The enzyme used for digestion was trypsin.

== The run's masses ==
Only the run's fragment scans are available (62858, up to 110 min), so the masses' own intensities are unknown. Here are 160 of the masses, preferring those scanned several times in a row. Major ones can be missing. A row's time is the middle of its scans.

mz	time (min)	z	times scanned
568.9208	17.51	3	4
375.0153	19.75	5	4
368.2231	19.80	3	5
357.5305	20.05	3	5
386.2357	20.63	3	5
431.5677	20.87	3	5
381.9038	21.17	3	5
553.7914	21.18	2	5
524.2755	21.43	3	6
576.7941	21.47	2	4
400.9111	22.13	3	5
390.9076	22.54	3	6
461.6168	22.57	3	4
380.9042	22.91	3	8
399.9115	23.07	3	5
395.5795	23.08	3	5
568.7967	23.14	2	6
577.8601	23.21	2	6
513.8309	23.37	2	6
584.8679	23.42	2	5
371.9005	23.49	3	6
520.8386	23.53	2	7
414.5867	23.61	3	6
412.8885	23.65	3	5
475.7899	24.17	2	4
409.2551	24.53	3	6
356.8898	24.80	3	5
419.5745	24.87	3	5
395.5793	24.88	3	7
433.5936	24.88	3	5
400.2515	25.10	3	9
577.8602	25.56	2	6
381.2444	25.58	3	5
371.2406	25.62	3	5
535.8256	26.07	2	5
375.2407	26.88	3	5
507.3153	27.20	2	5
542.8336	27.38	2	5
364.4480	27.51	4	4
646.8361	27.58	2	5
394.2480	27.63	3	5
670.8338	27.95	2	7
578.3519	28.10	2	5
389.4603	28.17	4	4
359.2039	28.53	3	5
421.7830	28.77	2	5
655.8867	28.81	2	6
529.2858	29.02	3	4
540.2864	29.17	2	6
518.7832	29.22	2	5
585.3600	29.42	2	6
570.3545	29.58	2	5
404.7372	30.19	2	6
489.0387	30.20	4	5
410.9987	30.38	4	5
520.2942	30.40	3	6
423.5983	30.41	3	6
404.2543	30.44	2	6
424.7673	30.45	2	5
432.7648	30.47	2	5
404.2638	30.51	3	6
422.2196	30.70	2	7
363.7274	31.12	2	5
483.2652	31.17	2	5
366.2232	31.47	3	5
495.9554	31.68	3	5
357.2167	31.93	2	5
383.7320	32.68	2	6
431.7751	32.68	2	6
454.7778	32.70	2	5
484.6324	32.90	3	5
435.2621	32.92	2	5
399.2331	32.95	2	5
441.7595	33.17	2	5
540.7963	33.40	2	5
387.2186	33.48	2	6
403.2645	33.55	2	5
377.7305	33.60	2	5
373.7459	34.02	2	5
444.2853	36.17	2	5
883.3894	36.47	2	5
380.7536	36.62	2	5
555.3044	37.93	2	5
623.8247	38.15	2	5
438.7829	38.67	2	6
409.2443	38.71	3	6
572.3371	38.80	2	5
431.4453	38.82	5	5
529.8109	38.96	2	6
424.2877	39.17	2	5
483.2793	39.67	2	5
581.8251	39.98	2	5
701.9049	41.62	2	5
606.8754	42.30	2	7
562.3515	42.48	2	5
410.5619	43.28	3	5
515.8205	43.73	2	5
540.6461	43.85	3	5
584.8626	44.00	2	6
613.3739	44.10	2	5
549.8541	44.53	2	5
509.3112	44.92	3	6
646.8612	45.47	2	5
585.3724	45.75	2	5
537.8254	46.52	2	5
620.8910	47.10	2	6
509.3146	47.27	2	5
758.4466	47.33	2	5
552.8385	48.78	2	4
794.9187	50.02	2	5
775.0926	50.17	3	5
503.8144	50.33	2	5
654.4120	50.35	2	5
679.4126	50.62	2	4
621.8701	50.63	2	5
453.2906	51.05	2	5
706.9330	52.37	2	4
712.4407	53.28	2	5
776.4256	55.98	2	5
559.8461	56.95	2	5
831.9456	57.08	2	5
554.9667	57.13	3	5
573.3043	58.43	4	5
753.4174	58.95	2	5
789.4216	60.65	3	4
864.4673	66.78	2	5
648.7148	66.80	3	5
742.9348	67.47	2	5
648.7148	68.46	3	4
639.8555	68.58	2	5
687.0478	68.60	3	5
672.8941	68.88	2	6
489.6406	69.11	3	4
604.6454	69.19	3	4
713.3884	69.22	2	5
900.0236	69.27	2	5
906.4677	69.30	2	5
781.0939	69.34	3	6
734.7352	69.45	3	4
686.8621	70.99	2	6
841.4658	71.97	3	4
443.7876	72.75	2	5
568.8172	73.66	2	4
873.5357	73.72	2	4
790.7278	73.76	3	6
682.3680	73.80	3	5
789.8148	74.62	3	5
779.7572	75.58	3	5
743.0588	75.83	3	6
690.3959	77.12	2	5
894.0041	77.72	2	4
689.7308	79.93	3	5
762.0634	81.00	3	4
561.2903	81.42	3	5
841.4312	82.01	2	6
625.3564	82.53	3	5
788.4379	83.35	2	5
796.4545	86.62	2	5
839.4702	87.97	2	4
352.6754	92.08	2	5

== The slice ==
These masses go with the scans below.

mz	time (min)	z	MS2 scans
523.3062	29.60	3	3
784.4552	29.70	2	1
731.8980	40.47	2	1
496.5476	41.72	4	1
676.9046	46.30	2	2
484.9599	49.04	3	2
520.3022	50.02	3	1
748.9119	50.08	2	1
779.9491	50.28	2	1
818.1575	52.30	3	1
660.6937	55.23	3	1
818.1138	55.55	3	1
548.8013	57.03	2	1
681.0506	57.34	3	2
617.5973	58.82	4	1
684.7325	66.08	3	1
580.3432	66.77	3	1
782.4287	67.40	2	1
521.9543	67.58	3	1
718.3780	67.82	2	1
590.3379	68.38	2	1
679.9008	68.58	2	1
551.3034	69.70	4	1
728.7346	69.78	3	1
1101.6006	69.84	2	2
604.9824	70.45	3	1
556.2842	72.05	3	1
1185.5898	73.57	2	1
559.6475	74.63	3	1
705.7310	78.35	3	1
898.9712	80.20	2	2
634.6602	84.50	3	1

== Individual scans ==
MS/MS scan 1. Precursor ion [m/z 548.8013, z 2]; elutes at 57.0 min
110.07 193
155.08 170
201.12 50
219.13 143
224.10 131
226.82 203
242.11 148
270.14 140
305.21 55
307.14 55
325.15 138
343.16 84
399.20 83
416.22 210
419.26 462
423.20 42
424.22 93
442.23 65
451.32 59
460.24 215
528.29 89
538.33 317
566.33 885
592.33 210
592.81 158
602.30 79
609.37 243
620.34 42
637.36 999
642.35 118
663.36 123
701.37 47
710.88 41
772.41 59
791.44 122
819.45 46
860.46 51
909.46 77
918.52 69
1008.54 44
Fragment annotation:
155.08  int. PG
201.12  y(2)-H2O
219.13  y(2)
224.10  int. PGS-H2O
242.11  int. PGS
305.21  cleaved tag
343.16  int. PGST
419.26  b(1)
442.23  y(5)-H2O
460.24  y(5)
538.33  a(2)
566.33  b(2)
609.37  a(3)
620.34  b(3)-NH3
637.36  b(3)
791.44  b(5)
860.46  b(6)-H2O
Candidate peptides:
* [TMTpro]-NFAPGSTV	fairly confident, 95%
Probable second peptide in the scan: [TMTpro]-TADAVGVHEVHAVWPGSR (4+), giving y(4) 416.22, b(3) 592.33, y(5) 602.30, b(4) 663.36, y(6) 701.37, y(7) 772.41, b(6) 819.45, y(8) 909.46, b(7) 918.52, y(9) 1008.54

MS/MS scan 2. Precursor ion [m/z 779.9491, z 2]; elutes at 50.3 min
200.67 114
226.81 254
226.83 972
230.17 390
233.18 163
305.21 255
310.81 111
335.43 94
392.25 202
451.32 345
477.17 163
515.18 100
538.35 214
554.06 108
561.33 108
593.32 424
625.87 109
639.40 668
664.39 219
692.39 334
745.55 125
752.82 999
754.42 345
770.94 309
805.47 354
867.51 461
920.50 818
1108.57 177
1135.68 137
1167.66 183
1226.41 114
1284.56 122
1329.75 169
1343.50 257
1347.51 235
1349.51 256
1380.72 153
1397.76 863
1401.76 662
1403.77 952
Fragment annotation:
305.21  cleaved tag
392.25  b(1)
451.32  y(1)
538.35  y(2)
593.32  b(3)
639.40  y(3)
664.39  a(4)
692.39  b(4)
754.42  y(4)
770.94  precursor-H2O 2+
805.47  b(5)
867.51  y(5)
920.50  b(6)
1108.57  b(8)
1167.66  y(8)
Candidate peptides:
* [TMTpro]-SSNVLDTSK[TMTpro]	confident, 99%

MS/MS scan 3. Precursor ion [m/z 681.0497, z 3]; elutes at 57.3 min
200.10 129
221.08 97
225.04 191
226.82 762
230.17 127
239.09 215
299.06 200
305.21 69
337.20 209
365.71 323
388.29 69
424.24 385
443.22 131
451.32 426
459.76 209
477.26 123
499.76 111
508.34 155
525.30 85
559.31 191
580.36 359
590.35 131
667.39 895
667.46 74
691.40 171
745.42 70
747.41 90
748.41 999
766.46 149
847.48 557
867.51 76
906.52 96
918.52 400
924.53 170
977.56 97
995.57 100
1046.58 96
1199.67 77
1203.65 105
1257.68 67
Fragment annotation:
200.10  int. AQ
305.21  cleaved tag
451.32  y(1)
477.26  b(2)
580.36  y(2)
590.35  b(3)
667.39  y(3)
691.40  b(4)
748.41  b(5)
766.46  y(4)
847.48  b(6)
867.51  y(5)
906.52  y(6)-H2O
918.52  b(7)
924.53  y(6)
977.56  y(7)-H2O
995.57  y(7)
1046.58  b(8)
1257.68  b(11)-H2O
Candidate peptides:
* [TMTpro]-GDLTGVAQAGTVSEK[TMTpro]	confident, 99%

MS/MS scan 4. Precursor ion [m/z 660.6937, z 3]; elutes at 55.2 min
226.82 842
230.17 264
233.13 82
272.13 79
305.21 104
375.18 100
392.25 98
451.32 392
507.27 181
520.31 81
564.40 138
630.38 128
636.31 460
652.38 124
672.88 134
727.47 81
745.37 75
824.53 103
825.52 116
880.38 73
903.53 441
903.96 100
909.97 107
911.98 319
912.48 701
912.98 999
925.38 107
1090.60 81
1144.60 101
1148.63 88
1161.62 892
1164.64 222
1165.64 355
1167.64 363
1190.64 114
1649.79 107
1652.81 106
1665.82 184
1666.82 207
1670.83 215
Fragment annotation:
272.13  y(2)-NH3
305.21  cleaved tag
392.25  b(1)
507.27  y(4)
636.31  y(5)
672.88  b(6) 2+
880.38  y(7)
Candidate peptides:
* [TMTpro]-SYLK[TMTpro]EDEAFNR	fairly confident, 90%

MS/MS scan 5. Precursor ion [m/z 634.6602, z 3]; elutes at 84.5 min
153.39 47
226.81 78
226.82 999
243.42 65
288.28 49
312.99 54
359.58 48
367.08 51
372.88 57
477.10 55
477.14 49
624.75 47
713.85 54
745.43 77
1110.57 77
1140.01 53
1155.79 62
Fragment annotation: none
Candidate peptides: unidentified

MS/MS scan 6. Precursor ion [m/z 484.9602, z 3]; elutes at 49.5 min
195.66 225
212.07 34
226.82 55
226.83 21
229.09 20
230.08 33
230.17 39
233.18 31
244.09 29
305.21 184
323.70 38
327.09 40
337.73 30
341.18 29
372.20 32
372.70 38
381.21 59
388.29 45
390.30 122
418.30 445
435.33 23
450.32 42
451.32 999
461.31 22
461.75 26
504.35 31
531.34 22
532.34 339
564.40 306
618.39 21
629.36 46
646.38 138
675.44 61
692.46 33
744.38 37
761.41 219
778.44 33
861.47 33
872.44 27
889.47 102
Fragment annotation:
229.09  int. NN
230.08  int. ND
244.09  int. DQ
305.21  cleaved tag
390.30  a(1)
418.30  b(1)
451.32  y(1)
504.35  a(2)
532.34  b(2)
564.40  y(2)
618.39  a(3)
629.36  b(3)-NH3
646.38  b(3)
675.44  y(3)-NH3
692.46  y(3)
744.38  b(4)-NH3
761.41  b(4)
861.47  a(5)
872.44  b(5)-NH3
889.47  b(5)
Candidate peptides:
* [TMTpro]-INNDQIK[TMTpro]	confident, 99%

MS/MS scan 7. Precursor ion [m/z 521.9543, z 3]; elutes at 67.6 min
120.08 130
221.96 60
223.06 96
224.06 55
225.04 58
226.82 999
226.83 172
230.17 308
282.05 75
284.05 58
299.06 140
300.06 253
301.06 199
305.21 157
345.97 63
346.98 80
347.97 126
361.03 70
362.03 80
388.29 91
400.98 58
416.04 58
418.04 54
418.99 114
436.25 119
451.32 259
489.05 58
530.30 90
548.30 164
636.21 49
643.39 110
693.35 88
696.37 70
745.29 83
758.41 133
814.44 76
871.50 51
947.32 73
Fragment annotation:
305.21  cleaved tag
436.25  b(1)
530.30  y(4)
643.39  y(5)
693.35  b(3)
758.41  y(6)
871.50  y(7)
Candidate peptides:
* [TMTpro]-MEQLDLNQIR	fairly confident, 90%

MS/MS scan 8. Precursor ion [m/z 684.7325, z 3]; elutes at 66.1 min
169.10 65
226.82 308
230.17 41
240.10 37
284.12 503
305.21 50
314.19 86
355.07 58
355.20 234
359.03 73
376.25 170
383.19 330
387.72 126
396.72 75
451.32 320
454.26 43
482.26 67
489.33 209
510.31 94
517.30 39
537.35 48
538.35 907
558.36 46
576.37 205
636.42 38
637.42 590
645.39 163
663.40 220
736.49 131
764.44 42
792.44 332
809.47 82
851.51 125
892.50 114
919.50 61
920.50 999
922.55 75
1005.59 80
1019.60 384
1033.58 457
Fragment annotation:
169.10  int. PA
284.12  int. PAD
305.21  cleaved tag
376.25  b(1)
383.19  int. PADV
451.32  y(1)
482.26  int. PADVV
489.33  b(2)
510.31  y(7) 2+
538.35  y(2)
558.36  b(3)-H2O
576.37  b(3)
637.42  y(3)
645.39  b(4)-H2O
663.40  b(4)
736.49  y(4)
764.44  a(5)
792.44  b(5)
851.51  y(5)
892.50  a(6)
920.50  b(6)
922.55  y(6)
1005.59  a(7)
1019.60  y(7)
1033.58  b(7)
Candidate peptides:
* [TMTpro]-AISSEQIPADVVSK[TMTpro]	confident, 99%

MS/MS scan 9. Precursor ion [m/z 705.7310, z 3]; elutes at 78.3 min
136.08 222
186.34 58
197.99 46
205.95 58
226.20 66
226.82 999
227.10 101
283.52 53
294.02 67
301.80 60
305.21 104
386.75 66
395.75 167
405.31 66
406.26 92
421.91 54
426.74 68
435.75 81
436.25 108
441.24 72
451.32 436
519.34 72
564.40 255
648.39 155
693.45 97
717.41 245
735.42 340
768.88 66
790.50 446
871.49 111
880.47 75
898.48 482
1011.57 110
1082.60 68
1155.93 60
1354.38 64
Fragment annotation:
136.08  immonium Y
227.10  int. PE
305.21  cleaved tag
386.75  y(4)-H2O 2+
395.75  y(4) 2+
406.26  b(1)
451.32  y(1)
519.34  b(2)
564.40  y(2)
648.39  b(3)
693.45  y(3)
717.41  b(4)-H2O
735.42  b(4)
790.50  y(4)
880.47  b(5)-H2O
898.48  b(5)
1011.57  b(6)
1082.60  b(7)
Candidate peptides:
* [TMTpro]-TLESYLAENPEIK[TMTpro]	confident, 99%

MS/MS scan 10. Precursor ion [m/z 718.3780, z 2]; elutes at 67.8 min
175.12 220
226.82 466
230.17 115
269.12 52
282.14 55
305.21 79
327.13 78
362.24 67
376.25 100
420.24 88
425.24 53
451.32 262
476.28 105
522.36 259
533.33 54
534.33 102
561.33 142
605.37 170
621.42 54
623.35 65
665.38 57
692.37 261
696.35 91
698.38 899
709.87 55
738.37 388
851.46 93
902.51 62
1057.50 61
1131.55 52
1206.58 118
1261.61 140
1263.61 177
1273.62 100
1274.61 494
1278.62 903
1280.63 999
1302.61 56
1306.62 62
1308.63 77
Fragment annotation:
175.12  y(1)
269.12  y(2)-NH3
282.14  int. GLE[Dehydrated]
305.21  cleaved tag
362.24  b(1)
476.28  b(2)
623.35  b(3)
698.38  y(6)
709.87  precursor-NH3 2+
738.37  b(4)
851.46  b(5)
1057.50  y(9)-NH3
Candidate peptides:
* [TMTpro]-GNFDLEGLE[Dehydrated]R	leaning, 80%
* [TMTpro]-GNFDLE[Dehydrated]GLER	doubtful, 10%
The fragments leave the site open.

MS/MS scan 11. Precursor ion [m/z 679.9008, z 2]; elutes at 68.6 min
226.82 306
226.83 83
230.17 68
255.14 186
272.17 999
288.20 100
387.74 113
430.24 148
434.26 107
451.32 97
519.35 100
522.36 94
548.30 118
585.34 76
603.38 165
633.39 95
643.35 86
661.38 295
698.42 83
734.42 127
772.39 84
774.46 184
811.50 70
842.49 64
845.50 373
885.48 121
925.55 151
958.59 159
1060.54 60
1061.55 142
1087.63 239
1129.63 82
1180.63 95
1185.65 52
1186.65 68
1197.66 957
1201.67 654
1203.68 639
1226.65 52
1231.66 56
Fragment annotation:
255.14  y(2)-NH3
272.17  y(2)
434.26  b(1)
548.30  b(2)
585.34  y(5)
633.39  a(3)
661.38  b(3)
698.42  y(6)
774.46  b(4)
811.50  y(7)
845.50  b(5)
925.55  y(8)
958.59  b(6)
1087.63  b(7)
Candidate peptides:
* [TMTpro]-ENILALEPR	confident, 99%
Probable second peptide in the scan: [TMTpro]-AGLGMM[Oxidation]DGVLENVPSAR (3+), giving y(4) 430.24, b(4) 603.38, y(6) 643.35, b(5) 734.42, y(7) 772.39, y(8) 885.48

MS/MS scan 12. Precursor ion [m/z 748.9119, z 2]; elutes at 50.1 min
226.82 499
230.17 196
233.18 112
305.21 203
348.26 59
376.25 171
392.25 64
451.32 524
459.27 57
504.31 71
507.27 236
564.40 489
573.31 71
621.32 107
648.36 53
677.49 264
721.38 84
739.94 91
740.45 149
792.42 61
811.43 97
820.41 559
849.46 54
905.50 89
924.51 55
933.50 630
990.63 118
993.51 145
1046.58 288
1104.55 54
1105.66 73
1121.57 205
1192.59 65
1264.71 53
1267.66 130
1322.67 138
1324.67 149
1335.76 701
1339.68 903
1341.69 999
Fragment annotation:
305.21  cleaved tag
348.26  a(1)
376.25  b(1)
459.27  y(5)
504.31  b(2)
573.31  y(6)
648.36  b(4)
811.43  b(5)
849.46  y(8)
924.51  b(6)
993.51  y(10)
1104.55  y(11)-NH3
1121.57  y(11)
1192.59  b(10)-NH3
Candidate peptides:
* [TMTpro]-AQGSYLNGGGLR	fairly confident, 90%

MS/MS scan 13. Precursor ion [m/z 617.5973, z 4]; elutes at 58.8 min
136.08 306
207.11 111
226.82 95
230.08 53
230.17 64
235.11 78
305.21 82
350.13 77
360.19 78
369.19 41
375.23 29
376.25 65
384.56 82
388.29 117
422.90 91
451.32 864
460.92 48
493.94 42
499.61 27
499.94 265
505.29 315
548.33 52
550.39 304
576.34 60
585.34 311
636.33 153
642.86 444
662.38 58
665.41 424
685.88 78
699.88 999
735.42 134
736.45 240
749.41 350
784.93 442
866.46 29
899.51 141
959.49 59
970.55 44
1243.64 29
Fragment annotation:
136.08  immonium Y
207.11  int. AY-CO
230.08  int. DN
235.11  int. AY
305.21  cleaved tag
350.13  int. YAD
376.25  b(1)
451.32  y(1)
505.29  b(2)
548.33  int. K[TMTpro]D
550.39  y(2)
576.34  b(5)-H2O 2+
585.34  b(5) 2+
636.33  b(3)
642.86  b(6) 2+
662.38  int. K[TMTpro]DN
665.41  y(3)
699.88  b(7) 2+
736.45  y(4)
749.41  b(8) 2+
784.93  b(9) 2+
866.46  b(10) 2+
899.51  y(5)
959.49  b(12) 2+
970.55  y(6)
Candidate peptides:
* [TMTpro]-AEMTK[TMTpro]DNVAYADVK[TMTpro]	confident, 99%

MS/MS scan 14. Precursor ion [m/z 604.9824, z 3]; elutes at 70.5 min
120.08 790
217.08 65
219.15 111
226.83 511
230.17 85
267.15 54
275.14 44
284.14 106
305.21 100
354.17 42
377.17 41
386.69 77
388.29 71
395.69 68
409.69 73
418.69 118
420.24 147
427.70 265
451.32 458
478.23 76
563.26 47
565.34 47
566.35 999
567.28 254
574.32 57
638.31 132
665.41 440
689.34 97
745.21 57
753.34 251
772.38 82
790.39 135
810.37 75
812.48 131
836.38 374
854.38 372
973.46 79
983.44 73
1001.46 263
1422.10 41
Fragment annotation:
120.08  immonium F
217.08  int. DT
305.21  cleaved tag
420.24  b(1)
451.32  y(1)
566.35  y(2)
567.28  b(2)
574.32  b(3)-CH4SO
638.31  b(3)
665.41  y(3)
689.34  b(4)-CH4SO
753.34  b(4)
790.39  b(5)-CH4SO
812.48  y(4)
836.38  b(5)-H2O
854.38  b(5)
973.46  a(6)
983.44  b(6)-H2O
1001.46  b(6)
Candidate peptides:
* [TMTpro]-DM[Oxidation]ADTFFVDK[TMTpro]	confident, 99%

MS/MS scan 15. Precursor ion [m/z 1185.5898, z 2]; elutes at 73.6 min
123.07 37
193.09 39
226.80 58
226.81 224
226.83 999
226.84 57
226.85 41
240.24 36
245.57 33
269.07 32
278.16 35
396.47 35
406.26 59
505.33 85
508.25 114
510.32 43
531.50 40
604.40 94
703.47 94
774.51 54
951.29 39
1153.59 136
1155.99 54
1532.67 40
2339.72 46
Fragment annotation:
406.26  b(1)
505.33  b(2)
508.25  y(4)
604.40  b(3)
703.47  b(4)
774.51  b(5)
1153.59  precursor-CH4SO 2+
1532.67  y(14)-CH4SO
Candidate peptides:
* [TMTpro]-TVVVAGPENM[Oxidation]NAFPDFADR	fairly confident, 90%

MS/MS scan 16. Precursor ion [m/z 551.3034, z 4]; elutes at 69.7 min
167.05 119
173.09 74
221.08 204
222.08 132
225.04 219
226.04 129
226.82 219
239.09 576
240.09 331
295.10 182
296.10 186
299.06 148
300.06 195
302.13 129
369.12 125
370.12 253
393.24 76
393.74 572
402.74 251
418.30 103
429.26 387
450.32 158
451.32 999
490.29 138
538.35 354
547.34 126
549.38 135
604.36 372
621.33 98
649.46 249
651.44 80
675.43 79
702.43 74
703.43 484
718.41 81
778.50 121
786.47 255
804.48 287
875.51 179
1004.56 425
Fragment annotation:
451.32  y(1)
490.29  b(2)
538.35  y(2)
621.33  b(3)
651.44  y(3)
Candidate peptides:
* [TMTpro]-GQMNTSAETIDVLSK[TMTpro]	fairly confident, 90%
Probable second peptide in the scan: [TMTpro]-LEGVTAEVVK[TMTpro] (3+), giving b(2) 547.34, b(3) 604.36, y(3) 649.46, b(4) 703.43, y(4) 778.50, b(5) 804.48, b(6) 875.51, b(7) 1004.56

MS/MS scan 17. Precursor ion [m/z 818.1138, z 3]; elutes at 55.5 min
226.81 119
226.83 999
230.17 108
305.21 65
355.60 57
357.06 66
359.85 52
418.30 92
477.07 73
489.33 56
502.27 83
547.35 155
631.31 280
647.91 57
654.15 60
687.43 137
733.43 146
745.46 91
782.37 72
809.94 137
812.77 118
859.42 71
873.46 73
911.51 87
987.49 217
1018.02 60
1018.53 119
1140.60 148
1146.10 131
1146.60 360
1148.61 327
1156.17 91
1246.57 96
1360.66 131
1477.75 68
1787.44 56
Fragment annotation:
305.21  cleaved tag
418.30  b(1)
489.33  b(2)
502.27  y(4)
547.35  b(5) 2+
631.31  y(5)
733.43  b(9) 2+
859.42  y(7)
911.51  b(12) 2+
987.49  y(8)
1018.02  y(16) 2+
1018.53  y(16) 2+ 13C
1246.57  y(11)
Candidate peptides:
* [TMTpro]-IAGK[TMTpro]DISGDQIDENVNR	confident, 99%

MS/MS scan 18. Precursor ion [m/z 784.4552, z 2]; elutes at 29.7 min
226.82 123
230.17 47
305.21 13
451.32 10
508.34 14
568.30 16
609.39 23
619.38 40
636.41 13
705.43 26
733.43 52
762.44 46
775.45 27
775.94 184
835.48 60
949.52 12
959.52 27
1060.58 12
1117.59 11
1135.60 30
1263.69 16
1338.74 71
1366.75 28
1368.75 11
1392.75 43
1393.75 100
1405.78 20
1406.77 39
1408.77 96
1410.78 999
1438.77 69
Fragment annotation:
305.21  cleaved tag
451.32  y(1)
508.34  y(2)
609.39  y(3)
619.38  b(3)
705.43  a(4)
733.43  b(4)
775.45  precursor-H2O 2+
775.94  precursor-NH3 2+
835.48  y(5)
949.52  y(6)
959.52  b(6)
1060.58  b(7)
1117.59  b(8)
Candidate peptides:
* [TMTpro]-TGRNPQ[Deamidated]TGK[TMTpro]	leaning, 80%

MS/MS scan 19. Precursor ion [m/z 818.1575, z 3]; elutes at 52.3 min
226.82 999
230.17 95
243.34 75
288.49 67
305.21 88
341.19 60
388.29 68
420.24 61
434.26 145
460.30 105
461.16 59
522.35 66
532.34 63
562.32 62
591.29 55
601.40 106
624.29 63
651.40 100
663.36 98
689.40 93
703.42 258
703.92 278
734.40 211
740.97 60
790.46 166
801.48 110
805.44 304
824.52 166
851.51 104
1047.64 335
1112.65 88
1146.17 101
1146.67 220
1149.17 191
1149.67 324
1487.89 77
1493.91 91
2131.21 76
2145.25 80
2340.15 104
Fragment annotation:
305.21  cleaved tag
434.26  b(1)
522.35  y(2)
562.32  b(2)
601.40  int. PAK[TMTpro]
651.40  y(3)
663.36  b(3)
703.42  b(8) 2+
703.92  b(8) 2+ 13C
734.40  b(4)
801.48  b(10) 2+
805.44  b(5)
824.52  y(10) 2+
851.51  y(5)
1047.64  y(7)
Candidate peptides:
* [TMTpro]-EQTAAPAK[TMTpro]PVTVEAK[TMTpro]	confident, 99%

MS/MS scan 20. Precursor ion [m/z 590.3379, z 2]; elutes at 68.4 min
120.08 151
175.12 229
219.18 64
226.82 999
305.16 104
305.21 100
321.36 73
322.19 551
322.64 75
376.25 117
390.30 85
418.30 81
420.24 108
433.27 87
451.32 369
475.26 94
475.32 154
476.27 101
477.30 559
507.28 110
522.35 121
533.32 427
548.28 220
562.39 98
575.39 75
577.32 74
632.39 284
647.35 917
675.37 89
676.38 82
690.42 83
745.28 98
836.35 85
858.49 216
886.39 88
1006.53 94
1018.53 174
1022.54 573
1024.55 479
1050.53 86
Fragment annotation:
120.08  immonium F
175.12  y(1)
305.16  y(2)-NH3
305.21  cleaved tag
322.19  y(2)
390.30  a(1)
418.30  b(1)
533.32  b(2)
548.28  y(4)
632.39  b(3)
647.35  y(5)
858.49  b(5)
Candidate peptides:
* [TMTpro]-IDVPEFR	fairly confident, 95%

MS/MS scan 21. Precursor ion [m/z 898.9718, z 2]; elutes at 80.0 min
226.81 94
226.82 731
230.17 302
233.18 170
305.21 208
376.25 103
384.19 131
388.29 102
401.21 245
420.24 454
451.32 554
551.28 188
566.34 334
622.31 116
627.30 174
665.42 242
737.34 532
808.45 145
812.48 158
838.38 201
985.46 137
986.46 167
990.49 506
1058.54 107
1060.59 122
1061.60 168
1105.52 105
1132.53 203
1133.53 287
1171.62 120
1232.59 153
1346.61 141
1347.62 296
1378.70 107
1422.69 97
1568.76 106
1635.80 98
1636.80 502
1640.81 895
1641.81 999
Compared with scan 14, the neutral mass is about 16.00 Da lighter. Shared peaks include that scan's b(1), y(1), y(2), y(3) and y(4). Moved by the same mass: that scan's b(2) to 551.28, b(3) to 622.31, b(4) to 737.34, b(5) to 838.38, b(6) to 985.46.
Fragment annotation:
305.21  cleaved tag
420.24  b(1)
451.32  y(1)
551.28  b(2)
566.34  y(2)
622.31  b(3)
665.42  y(3)
737.34  b(4)
812.48  y(4)
838.38  b(5)
985.46  b(6)
986.46  b(6) 13C
1060.59  y(6)
1132.53  b(7)
1346.61  b(9)
Candidate peptides:
* [TMTpro]-DMADTFFVDK[TMTpro]	confident, 99%

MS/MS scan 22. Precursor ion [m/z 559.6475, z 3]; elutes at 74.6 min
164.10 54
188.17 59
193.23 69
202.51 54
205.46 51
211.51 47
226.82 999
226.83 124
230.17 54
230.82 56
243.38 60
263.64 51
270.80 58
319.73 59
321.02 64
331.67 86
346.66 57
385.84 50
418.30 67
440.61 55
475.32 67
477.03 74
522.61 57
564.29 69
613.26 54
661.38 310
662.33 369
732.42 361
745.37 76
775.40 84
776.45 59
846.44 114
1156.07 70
Fragment annotation:
331.67  y(5) 2+
418.30  b(1)
475.32  b(2)
661.38  b(4)
662.33  y(5)
732.42  b(5)
775.40  y(6)
846.44  y(7)
Candidate peptides:
* [TMTpro]-IGADAVALPENFR	confident, 99%

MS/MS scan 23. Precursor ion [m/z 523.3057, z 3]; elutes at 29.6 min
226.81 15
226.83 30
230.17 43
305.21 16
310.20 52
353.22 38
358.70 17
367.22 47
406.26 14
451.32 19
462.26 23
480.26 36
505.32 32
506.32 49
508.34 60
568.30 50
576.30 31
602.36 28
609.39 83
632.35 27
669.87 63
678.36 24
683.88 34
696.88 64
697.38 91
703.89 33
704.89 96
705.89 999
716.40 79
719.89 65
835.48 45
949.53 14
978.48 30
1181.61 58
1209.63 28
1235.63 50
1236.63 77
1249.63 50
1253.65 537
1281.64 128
Fragment annotation:
305.21  cleaved tag
310.20  b(3) 2+
358.70  b(4)-NH3 2+
367.22  b(4) 2+
406.26  b(1)
451.32  y(1)
480.26  b(6) 2+
508.34  y(2)
602.36  b(3)-NH3
609.39  y(3)
716.40  b(4)-NH3
835.48  y(5)
949.53  y(6)
Candidate peptides:
* [TMTpro]-TGRNPQ[Deamidated]TGK[TMTpro]	confident, 98%

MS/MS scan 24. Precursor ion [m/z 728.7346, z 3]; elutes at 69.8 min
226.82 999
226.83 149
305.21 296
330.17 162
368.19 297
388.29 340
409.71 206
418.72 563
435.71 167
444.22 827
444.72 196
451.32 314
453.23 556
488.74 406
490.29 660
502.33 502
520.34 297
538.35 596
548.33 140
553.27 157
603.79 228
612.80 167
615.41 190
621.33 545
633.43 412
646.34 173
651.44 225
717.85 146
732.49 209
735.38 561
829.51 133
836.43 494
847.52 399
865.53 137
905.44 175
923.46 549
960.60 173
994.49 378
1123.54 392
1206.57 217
Fragment annotation: none
Candidate peptides: unassigned

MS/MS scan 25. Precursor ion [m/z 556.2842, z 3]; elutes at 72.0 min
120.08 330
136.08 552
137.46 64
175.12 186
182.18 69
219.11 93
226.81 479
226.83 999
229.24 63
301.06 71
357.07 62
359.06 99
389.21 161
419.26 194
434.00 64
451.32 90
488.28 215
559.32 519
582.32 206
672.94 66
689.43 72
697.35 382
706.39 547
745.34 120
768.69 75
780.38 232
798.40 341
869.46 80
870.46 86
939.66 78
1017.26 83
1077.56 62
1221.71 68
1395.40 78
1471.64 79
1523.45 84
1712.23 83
Fragment annotation:
120.08  immonium F
136.08  immonium Y
175.12  y(1)
219.11  int. FA
389.21  y(3)
419.26  b(1)
488.28  y(4)
559.32  y(5)
582.32  b(2)
697.35  b(3)
706.39  y(6)
780.38  b(4)-H2O
798.40  b(4)
869.46  y(7)
870.46  y(7) 13C
Candidate peptides:
* [TMTpro]-NYDTYFAVVDR	confident, 99%

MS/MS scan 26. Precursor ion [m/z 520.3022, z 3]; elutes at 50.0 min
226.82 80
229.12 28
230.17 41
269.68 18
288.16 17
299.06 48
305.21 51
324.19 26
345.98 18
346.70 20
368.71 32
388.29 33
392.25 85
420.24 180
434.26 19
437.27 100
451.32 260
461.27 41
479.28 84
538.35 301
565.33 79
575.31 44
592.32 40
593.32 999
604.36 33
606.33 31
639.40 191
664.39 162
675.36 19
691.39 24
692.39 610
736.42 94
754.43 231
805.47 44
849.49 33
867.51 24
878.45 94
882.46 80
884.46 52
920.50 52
Same neutral mass as scan 2, in a different charge state and at about the same time. The peaks in common include scan 2's b(4), b(5), b(6), y(1), y(2), y(3), y(4) and y(5).
Fragment annotation:
229.12  int. LD
269.68  y(2) 2+
305.21  cleaved tag
368.71  y(4)-H2O 2+
392.25  b(1)
434.26  y(5) 2+
451.32  y(1)
461.27  b(2)-H2O
479.28  b(2)
538.35  y(2)
565.33  a(3)
575.31  b(3)-H2O
593.32  b(3)
639.40  y(3)
664.39  a(4)
675.36  b(4)-NH3
692.39  b(4)
736.42  y(4)-H2O
754.43  y(4)
805.47  b(5)
849.49  y(5)-H2O
867.51  y(5)
920.50  b(6)
Candidate peptides:
* [TMTpro]-SSNVLDTSK[TMTpro]	confident, 99%

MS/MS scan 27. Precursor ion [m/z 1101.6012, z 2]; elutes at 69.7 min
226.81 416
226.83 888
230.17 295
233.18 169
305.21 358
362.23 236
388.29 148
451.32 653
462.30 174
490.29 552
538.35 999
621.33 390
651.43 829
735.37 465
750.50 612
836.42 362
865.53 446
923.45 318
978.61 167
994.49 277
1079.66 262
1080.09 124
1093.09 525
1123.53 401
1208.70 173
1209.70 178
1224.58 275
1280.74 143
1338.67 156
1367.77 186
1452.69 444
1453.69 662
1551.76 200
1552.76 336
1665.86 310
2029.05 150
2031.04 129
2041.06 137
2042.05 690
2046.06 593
The same neutral mass as scan 16, at another charge and at about the same time. Shared peaks include scan 16's b(2), b(3), y(1), y(2) and y(3).
Fragment annotation:
305.21  cleaved tag
362.23  b(1)
451.32  y(1)
462.30  a(2)
490.29  b(2)
538.35  y(2)
621.33  b(3)
651.43  y(3)
735.37  b(4)
750.50  y(4)
836.42  b(5)
865.53  y(5)
923.45  b(6)
978.61  y(6)
994.49  b(7)
1079.66  y(7)
1093.09  precursor-NH3 2+
1123.53  b(8)
1208.70  y(8)
1209.70  y(8) 13C
1224.58  b(9)
1452.69  b(11)
1453.69  b(11) 13C
1551.76  b(12)
1552.76  b(12) 13C
Candidate peptides:
* [TMTpro]-GQMNTSAETIDVLSK[TMTpro]	confident, 99%

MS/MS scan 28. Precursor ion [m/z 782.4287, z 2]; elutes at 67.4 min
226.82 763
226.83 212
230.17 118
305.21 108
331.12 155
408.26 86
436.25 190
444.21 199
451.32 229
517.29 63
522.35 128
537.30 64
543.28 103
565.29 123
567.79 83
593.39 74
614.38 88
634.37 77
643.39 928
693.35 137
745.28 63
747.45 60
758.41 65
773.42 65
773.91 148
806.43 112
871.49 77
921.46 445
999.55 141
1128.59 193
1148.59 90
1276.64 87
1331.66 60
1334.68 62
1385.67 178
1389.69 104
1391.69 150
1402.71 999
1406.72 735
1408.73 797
The same neutral mass as scan 7, in a different charge state and at about the same time. Recurring here: scan 7's b(1), b(3), y(5), y(6) and y(7).
Fragment annotation:
305.21  cleaved tag
408.26  a(1)
436.25  b(1)
537.30  a(2)
565.29  b(2)
643.39  y(5)
693.35  b(3)
758.41  y(6)
773.42  precursor-H2O 2+
773.91  precursor-NH3 2+
806.43  b(4)
871.49  y(7)
921.46  b(5)
999.55  y(8)
1128.59  y(9)
1148.59  b(7)
1276.64  b(8)
Candidate peptides:
* [TMTpro]-MEQLDLNQIR	confident, 99%

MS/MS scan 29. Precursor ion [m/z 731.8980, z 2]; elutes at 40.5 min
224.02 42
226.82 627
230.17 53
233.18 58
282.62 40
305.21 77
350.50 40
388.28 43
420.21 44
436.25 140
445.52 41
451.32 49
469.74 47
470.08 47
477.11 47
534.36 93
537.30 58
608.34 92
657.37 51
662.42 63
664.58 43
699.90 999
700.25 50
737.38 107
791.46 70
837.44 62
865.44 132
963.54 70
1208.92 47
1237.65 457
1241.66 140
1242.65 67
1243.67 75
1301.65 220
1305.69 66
Fragment annotation:
305.21  cleaved tag
436.25  b(1)
451.32  y(1)
534.36  y(2)-CH4SO
537.30  b(2)
608.34  b(3)
662.42  y(3)-CH4SO
699.90  precursor-CH4SO 2+
737.38  b(4)
791.46  y(4)-CH4SO
837.44  y(4)-H2O
865.44  b(5)
963.54  y(6)-CH4SO
Candidate peptides:
* [TMTpro]-MTAEQM[Oxidation]K[TMTpro]	fairly confident, 90%

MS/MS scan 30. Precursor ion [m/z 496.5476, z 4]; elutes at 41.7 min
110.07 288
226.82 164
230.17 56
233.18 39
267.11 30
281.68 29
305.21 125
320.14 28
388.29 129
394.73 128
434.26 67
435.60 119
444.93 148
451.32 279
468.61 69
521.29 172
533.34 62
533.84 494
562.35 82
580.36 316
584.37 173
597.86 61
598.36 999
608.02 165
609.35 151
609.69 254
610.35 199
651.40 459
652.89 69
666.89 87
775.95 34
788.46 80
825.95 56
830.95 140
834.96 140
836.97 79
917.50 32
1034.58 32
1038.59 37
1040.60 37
Fragment annotation:
110.07  immonium H
267.11  int. EH
281.68  y(2)-H2O 2+
305.21  cleaved tag
394.73  y(4) 2+
434.26  b(1)
444.93  b(6) 3+
451.32  y(1)
468.61  b(7) 3+
521.29  b(2)
533.84  b(4) 2+
562.35  y(2)-H2O
580.36  y(2)
598.36  b(5) 2+
651.40  y(3)
666.89  b(6) 2+
788.46  y(4)
917.50  y(5)
Candidate peptides:
* [TMTpro]-ESLK[TMTpro]EHAEK[TMTpro]	confident, 99%

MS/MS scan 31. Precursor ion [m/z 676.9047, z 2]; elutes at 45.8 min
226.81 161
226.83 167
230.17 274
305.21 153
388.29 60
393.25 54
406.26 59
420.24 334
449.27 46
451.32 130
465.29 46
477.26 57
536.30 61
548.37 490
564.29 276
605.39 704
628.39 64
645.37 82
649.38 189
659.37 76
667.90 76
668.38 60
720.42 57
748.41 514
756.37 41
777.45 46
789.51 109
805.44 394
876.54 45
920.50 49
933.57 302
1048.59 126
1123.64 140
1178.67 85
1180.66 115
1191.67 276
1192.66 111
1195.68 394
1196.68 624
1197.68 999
Fragment annotation:
305.21  cleaved tag
420.24  b(1)
451.32  y(1)
477.26  b(2)
536.30  a(3)
548.37  y(2)
564.29  b(3)
605.39  y(3)
659.37  b(4)-H2O
667.90  precursor-H2O 2+
720.42  a(5)
748.41  b(5)
789.51  y(5)
805.44  b(6)
876.54  y(6)
933.57  y(7)
Candidate peptides:
* [TMTpro]-DGSLAGPK[TMTpro]	confident, 99%

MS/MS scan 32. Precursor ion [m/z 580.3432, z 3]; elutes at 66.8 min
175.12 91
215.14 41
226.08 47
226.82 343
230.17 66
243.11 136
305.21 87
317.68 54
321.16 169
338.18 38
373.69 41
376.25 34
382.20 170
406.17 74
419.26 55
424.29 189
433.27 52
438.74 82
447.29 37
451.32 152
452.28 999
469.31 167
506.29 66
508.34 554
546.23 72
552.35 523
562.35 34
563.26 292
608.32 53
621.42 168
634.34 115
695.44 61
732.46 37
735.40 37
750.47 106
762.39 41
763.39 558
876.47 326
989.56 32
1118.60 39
Fragment annotation:
305.21  cleaved tag
419.26  b(1)
451.32  y(1)
506.29  b(2)
508.34  y(2)
621.42  y(3)
634.34  b(3)
732.46  y(4)-H2O
735.40  a(4)
750.47  y(4)
763.39  b(4)
876.47  b(5)
989.56  b(6)
1118.60  b(7)
Candidate peptides:
* [TMTpro]-NSQELIELGK[TMTpro]	confident, 99%

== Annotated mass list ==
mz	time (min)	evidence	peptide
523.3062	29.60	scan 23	[TMTpro]-TGRNPQ[Deamidated]TGK[TMTpro]
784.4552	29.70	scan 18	[TMTpro]-TGRNPQ[Deamidated]TGK[TMTpro] (uncertain)
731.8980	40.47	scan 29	[TMTpro]-MTAEQM[Oxidation]K[TMTpro]
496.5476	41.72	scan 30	[TMTpro]-ESLK[TMTpro]EHAEK[TMTpro]
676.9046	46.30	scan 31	[TMTpro]-DGSLAGPK[TMTpro]
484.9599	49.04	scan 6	[TMTpro]-INNDQIK[TMTpro]
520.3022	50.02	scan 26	[TMTpro]-SSNVLDTSK[TMTpro]
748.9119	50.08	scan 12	[TMTpro]-AQGSYLNGGGLR
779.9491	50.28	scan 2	[TMTpro]-SSNVLDTSK[TMTpro]
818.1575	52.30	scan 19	[TMTpro]-EQTAAPAK[TMTpro]PVTVEAK[TMTpro]
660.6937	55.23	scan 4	[TMTpro]-SYLK[TMTpro]EDEAFNR
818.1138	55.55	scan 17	[TMTpro]-IAGK[TMTpro]DISGDQIDENVNR
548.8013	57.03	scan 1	[TMTpro]-NFAPGSTV
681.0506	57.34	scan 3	[TMTpro]-GDLTGVAQAGTVSEK[TMTpro]
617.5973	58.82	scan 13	[TMTpro]-AEMTK[TMTpro]DNVAYADVK[TMTpro]
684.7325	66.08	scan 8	[TMTpro]-AISSEQIPADVVSK[TMTpro]
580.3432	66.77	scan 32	[TMTpro]-NSQELIELGK[TMTpro]
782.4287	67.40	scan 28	[TMTpro]-MEQLDLNQIR
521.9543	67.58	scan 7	[TMTpro]-MEQLDLNQIR
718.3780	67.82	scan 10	[TMTpro]-GNFDLEGLE[Dehydrated]R (site uncertain)
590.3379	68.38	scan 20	[TMTpro]-IDVPEFR
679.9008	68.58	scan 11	[TMTpro]-ENILALEPR
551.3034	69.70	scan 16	[TMTpro]-GQMNTSAETIDVLSK[TMTpro]
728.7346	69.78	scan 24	unlabelled
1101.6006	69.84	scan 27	[TMTpro]-GQMNTSAETIDVLSK[TMTpro]
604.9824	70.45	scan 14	[TMTpro]-DM[Oxidation]ADTFFVDK[TMTpro]
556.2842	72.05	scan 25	[TMTpro]-NYDTYFAVVDR
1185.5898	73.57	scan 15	[TMTpro]-TVVVAGPENM[Oxidation]NAFPDFADR
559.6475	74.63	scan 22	[TMTpro]-IGADAVALPENFR
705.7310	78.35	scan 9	[TMTpro]-TLESYLAENPEIK[TMTpro]
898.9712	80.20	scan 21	[TMTpro]-DMADTFFVDK[TMTpro]
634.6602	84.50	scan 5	unlabelled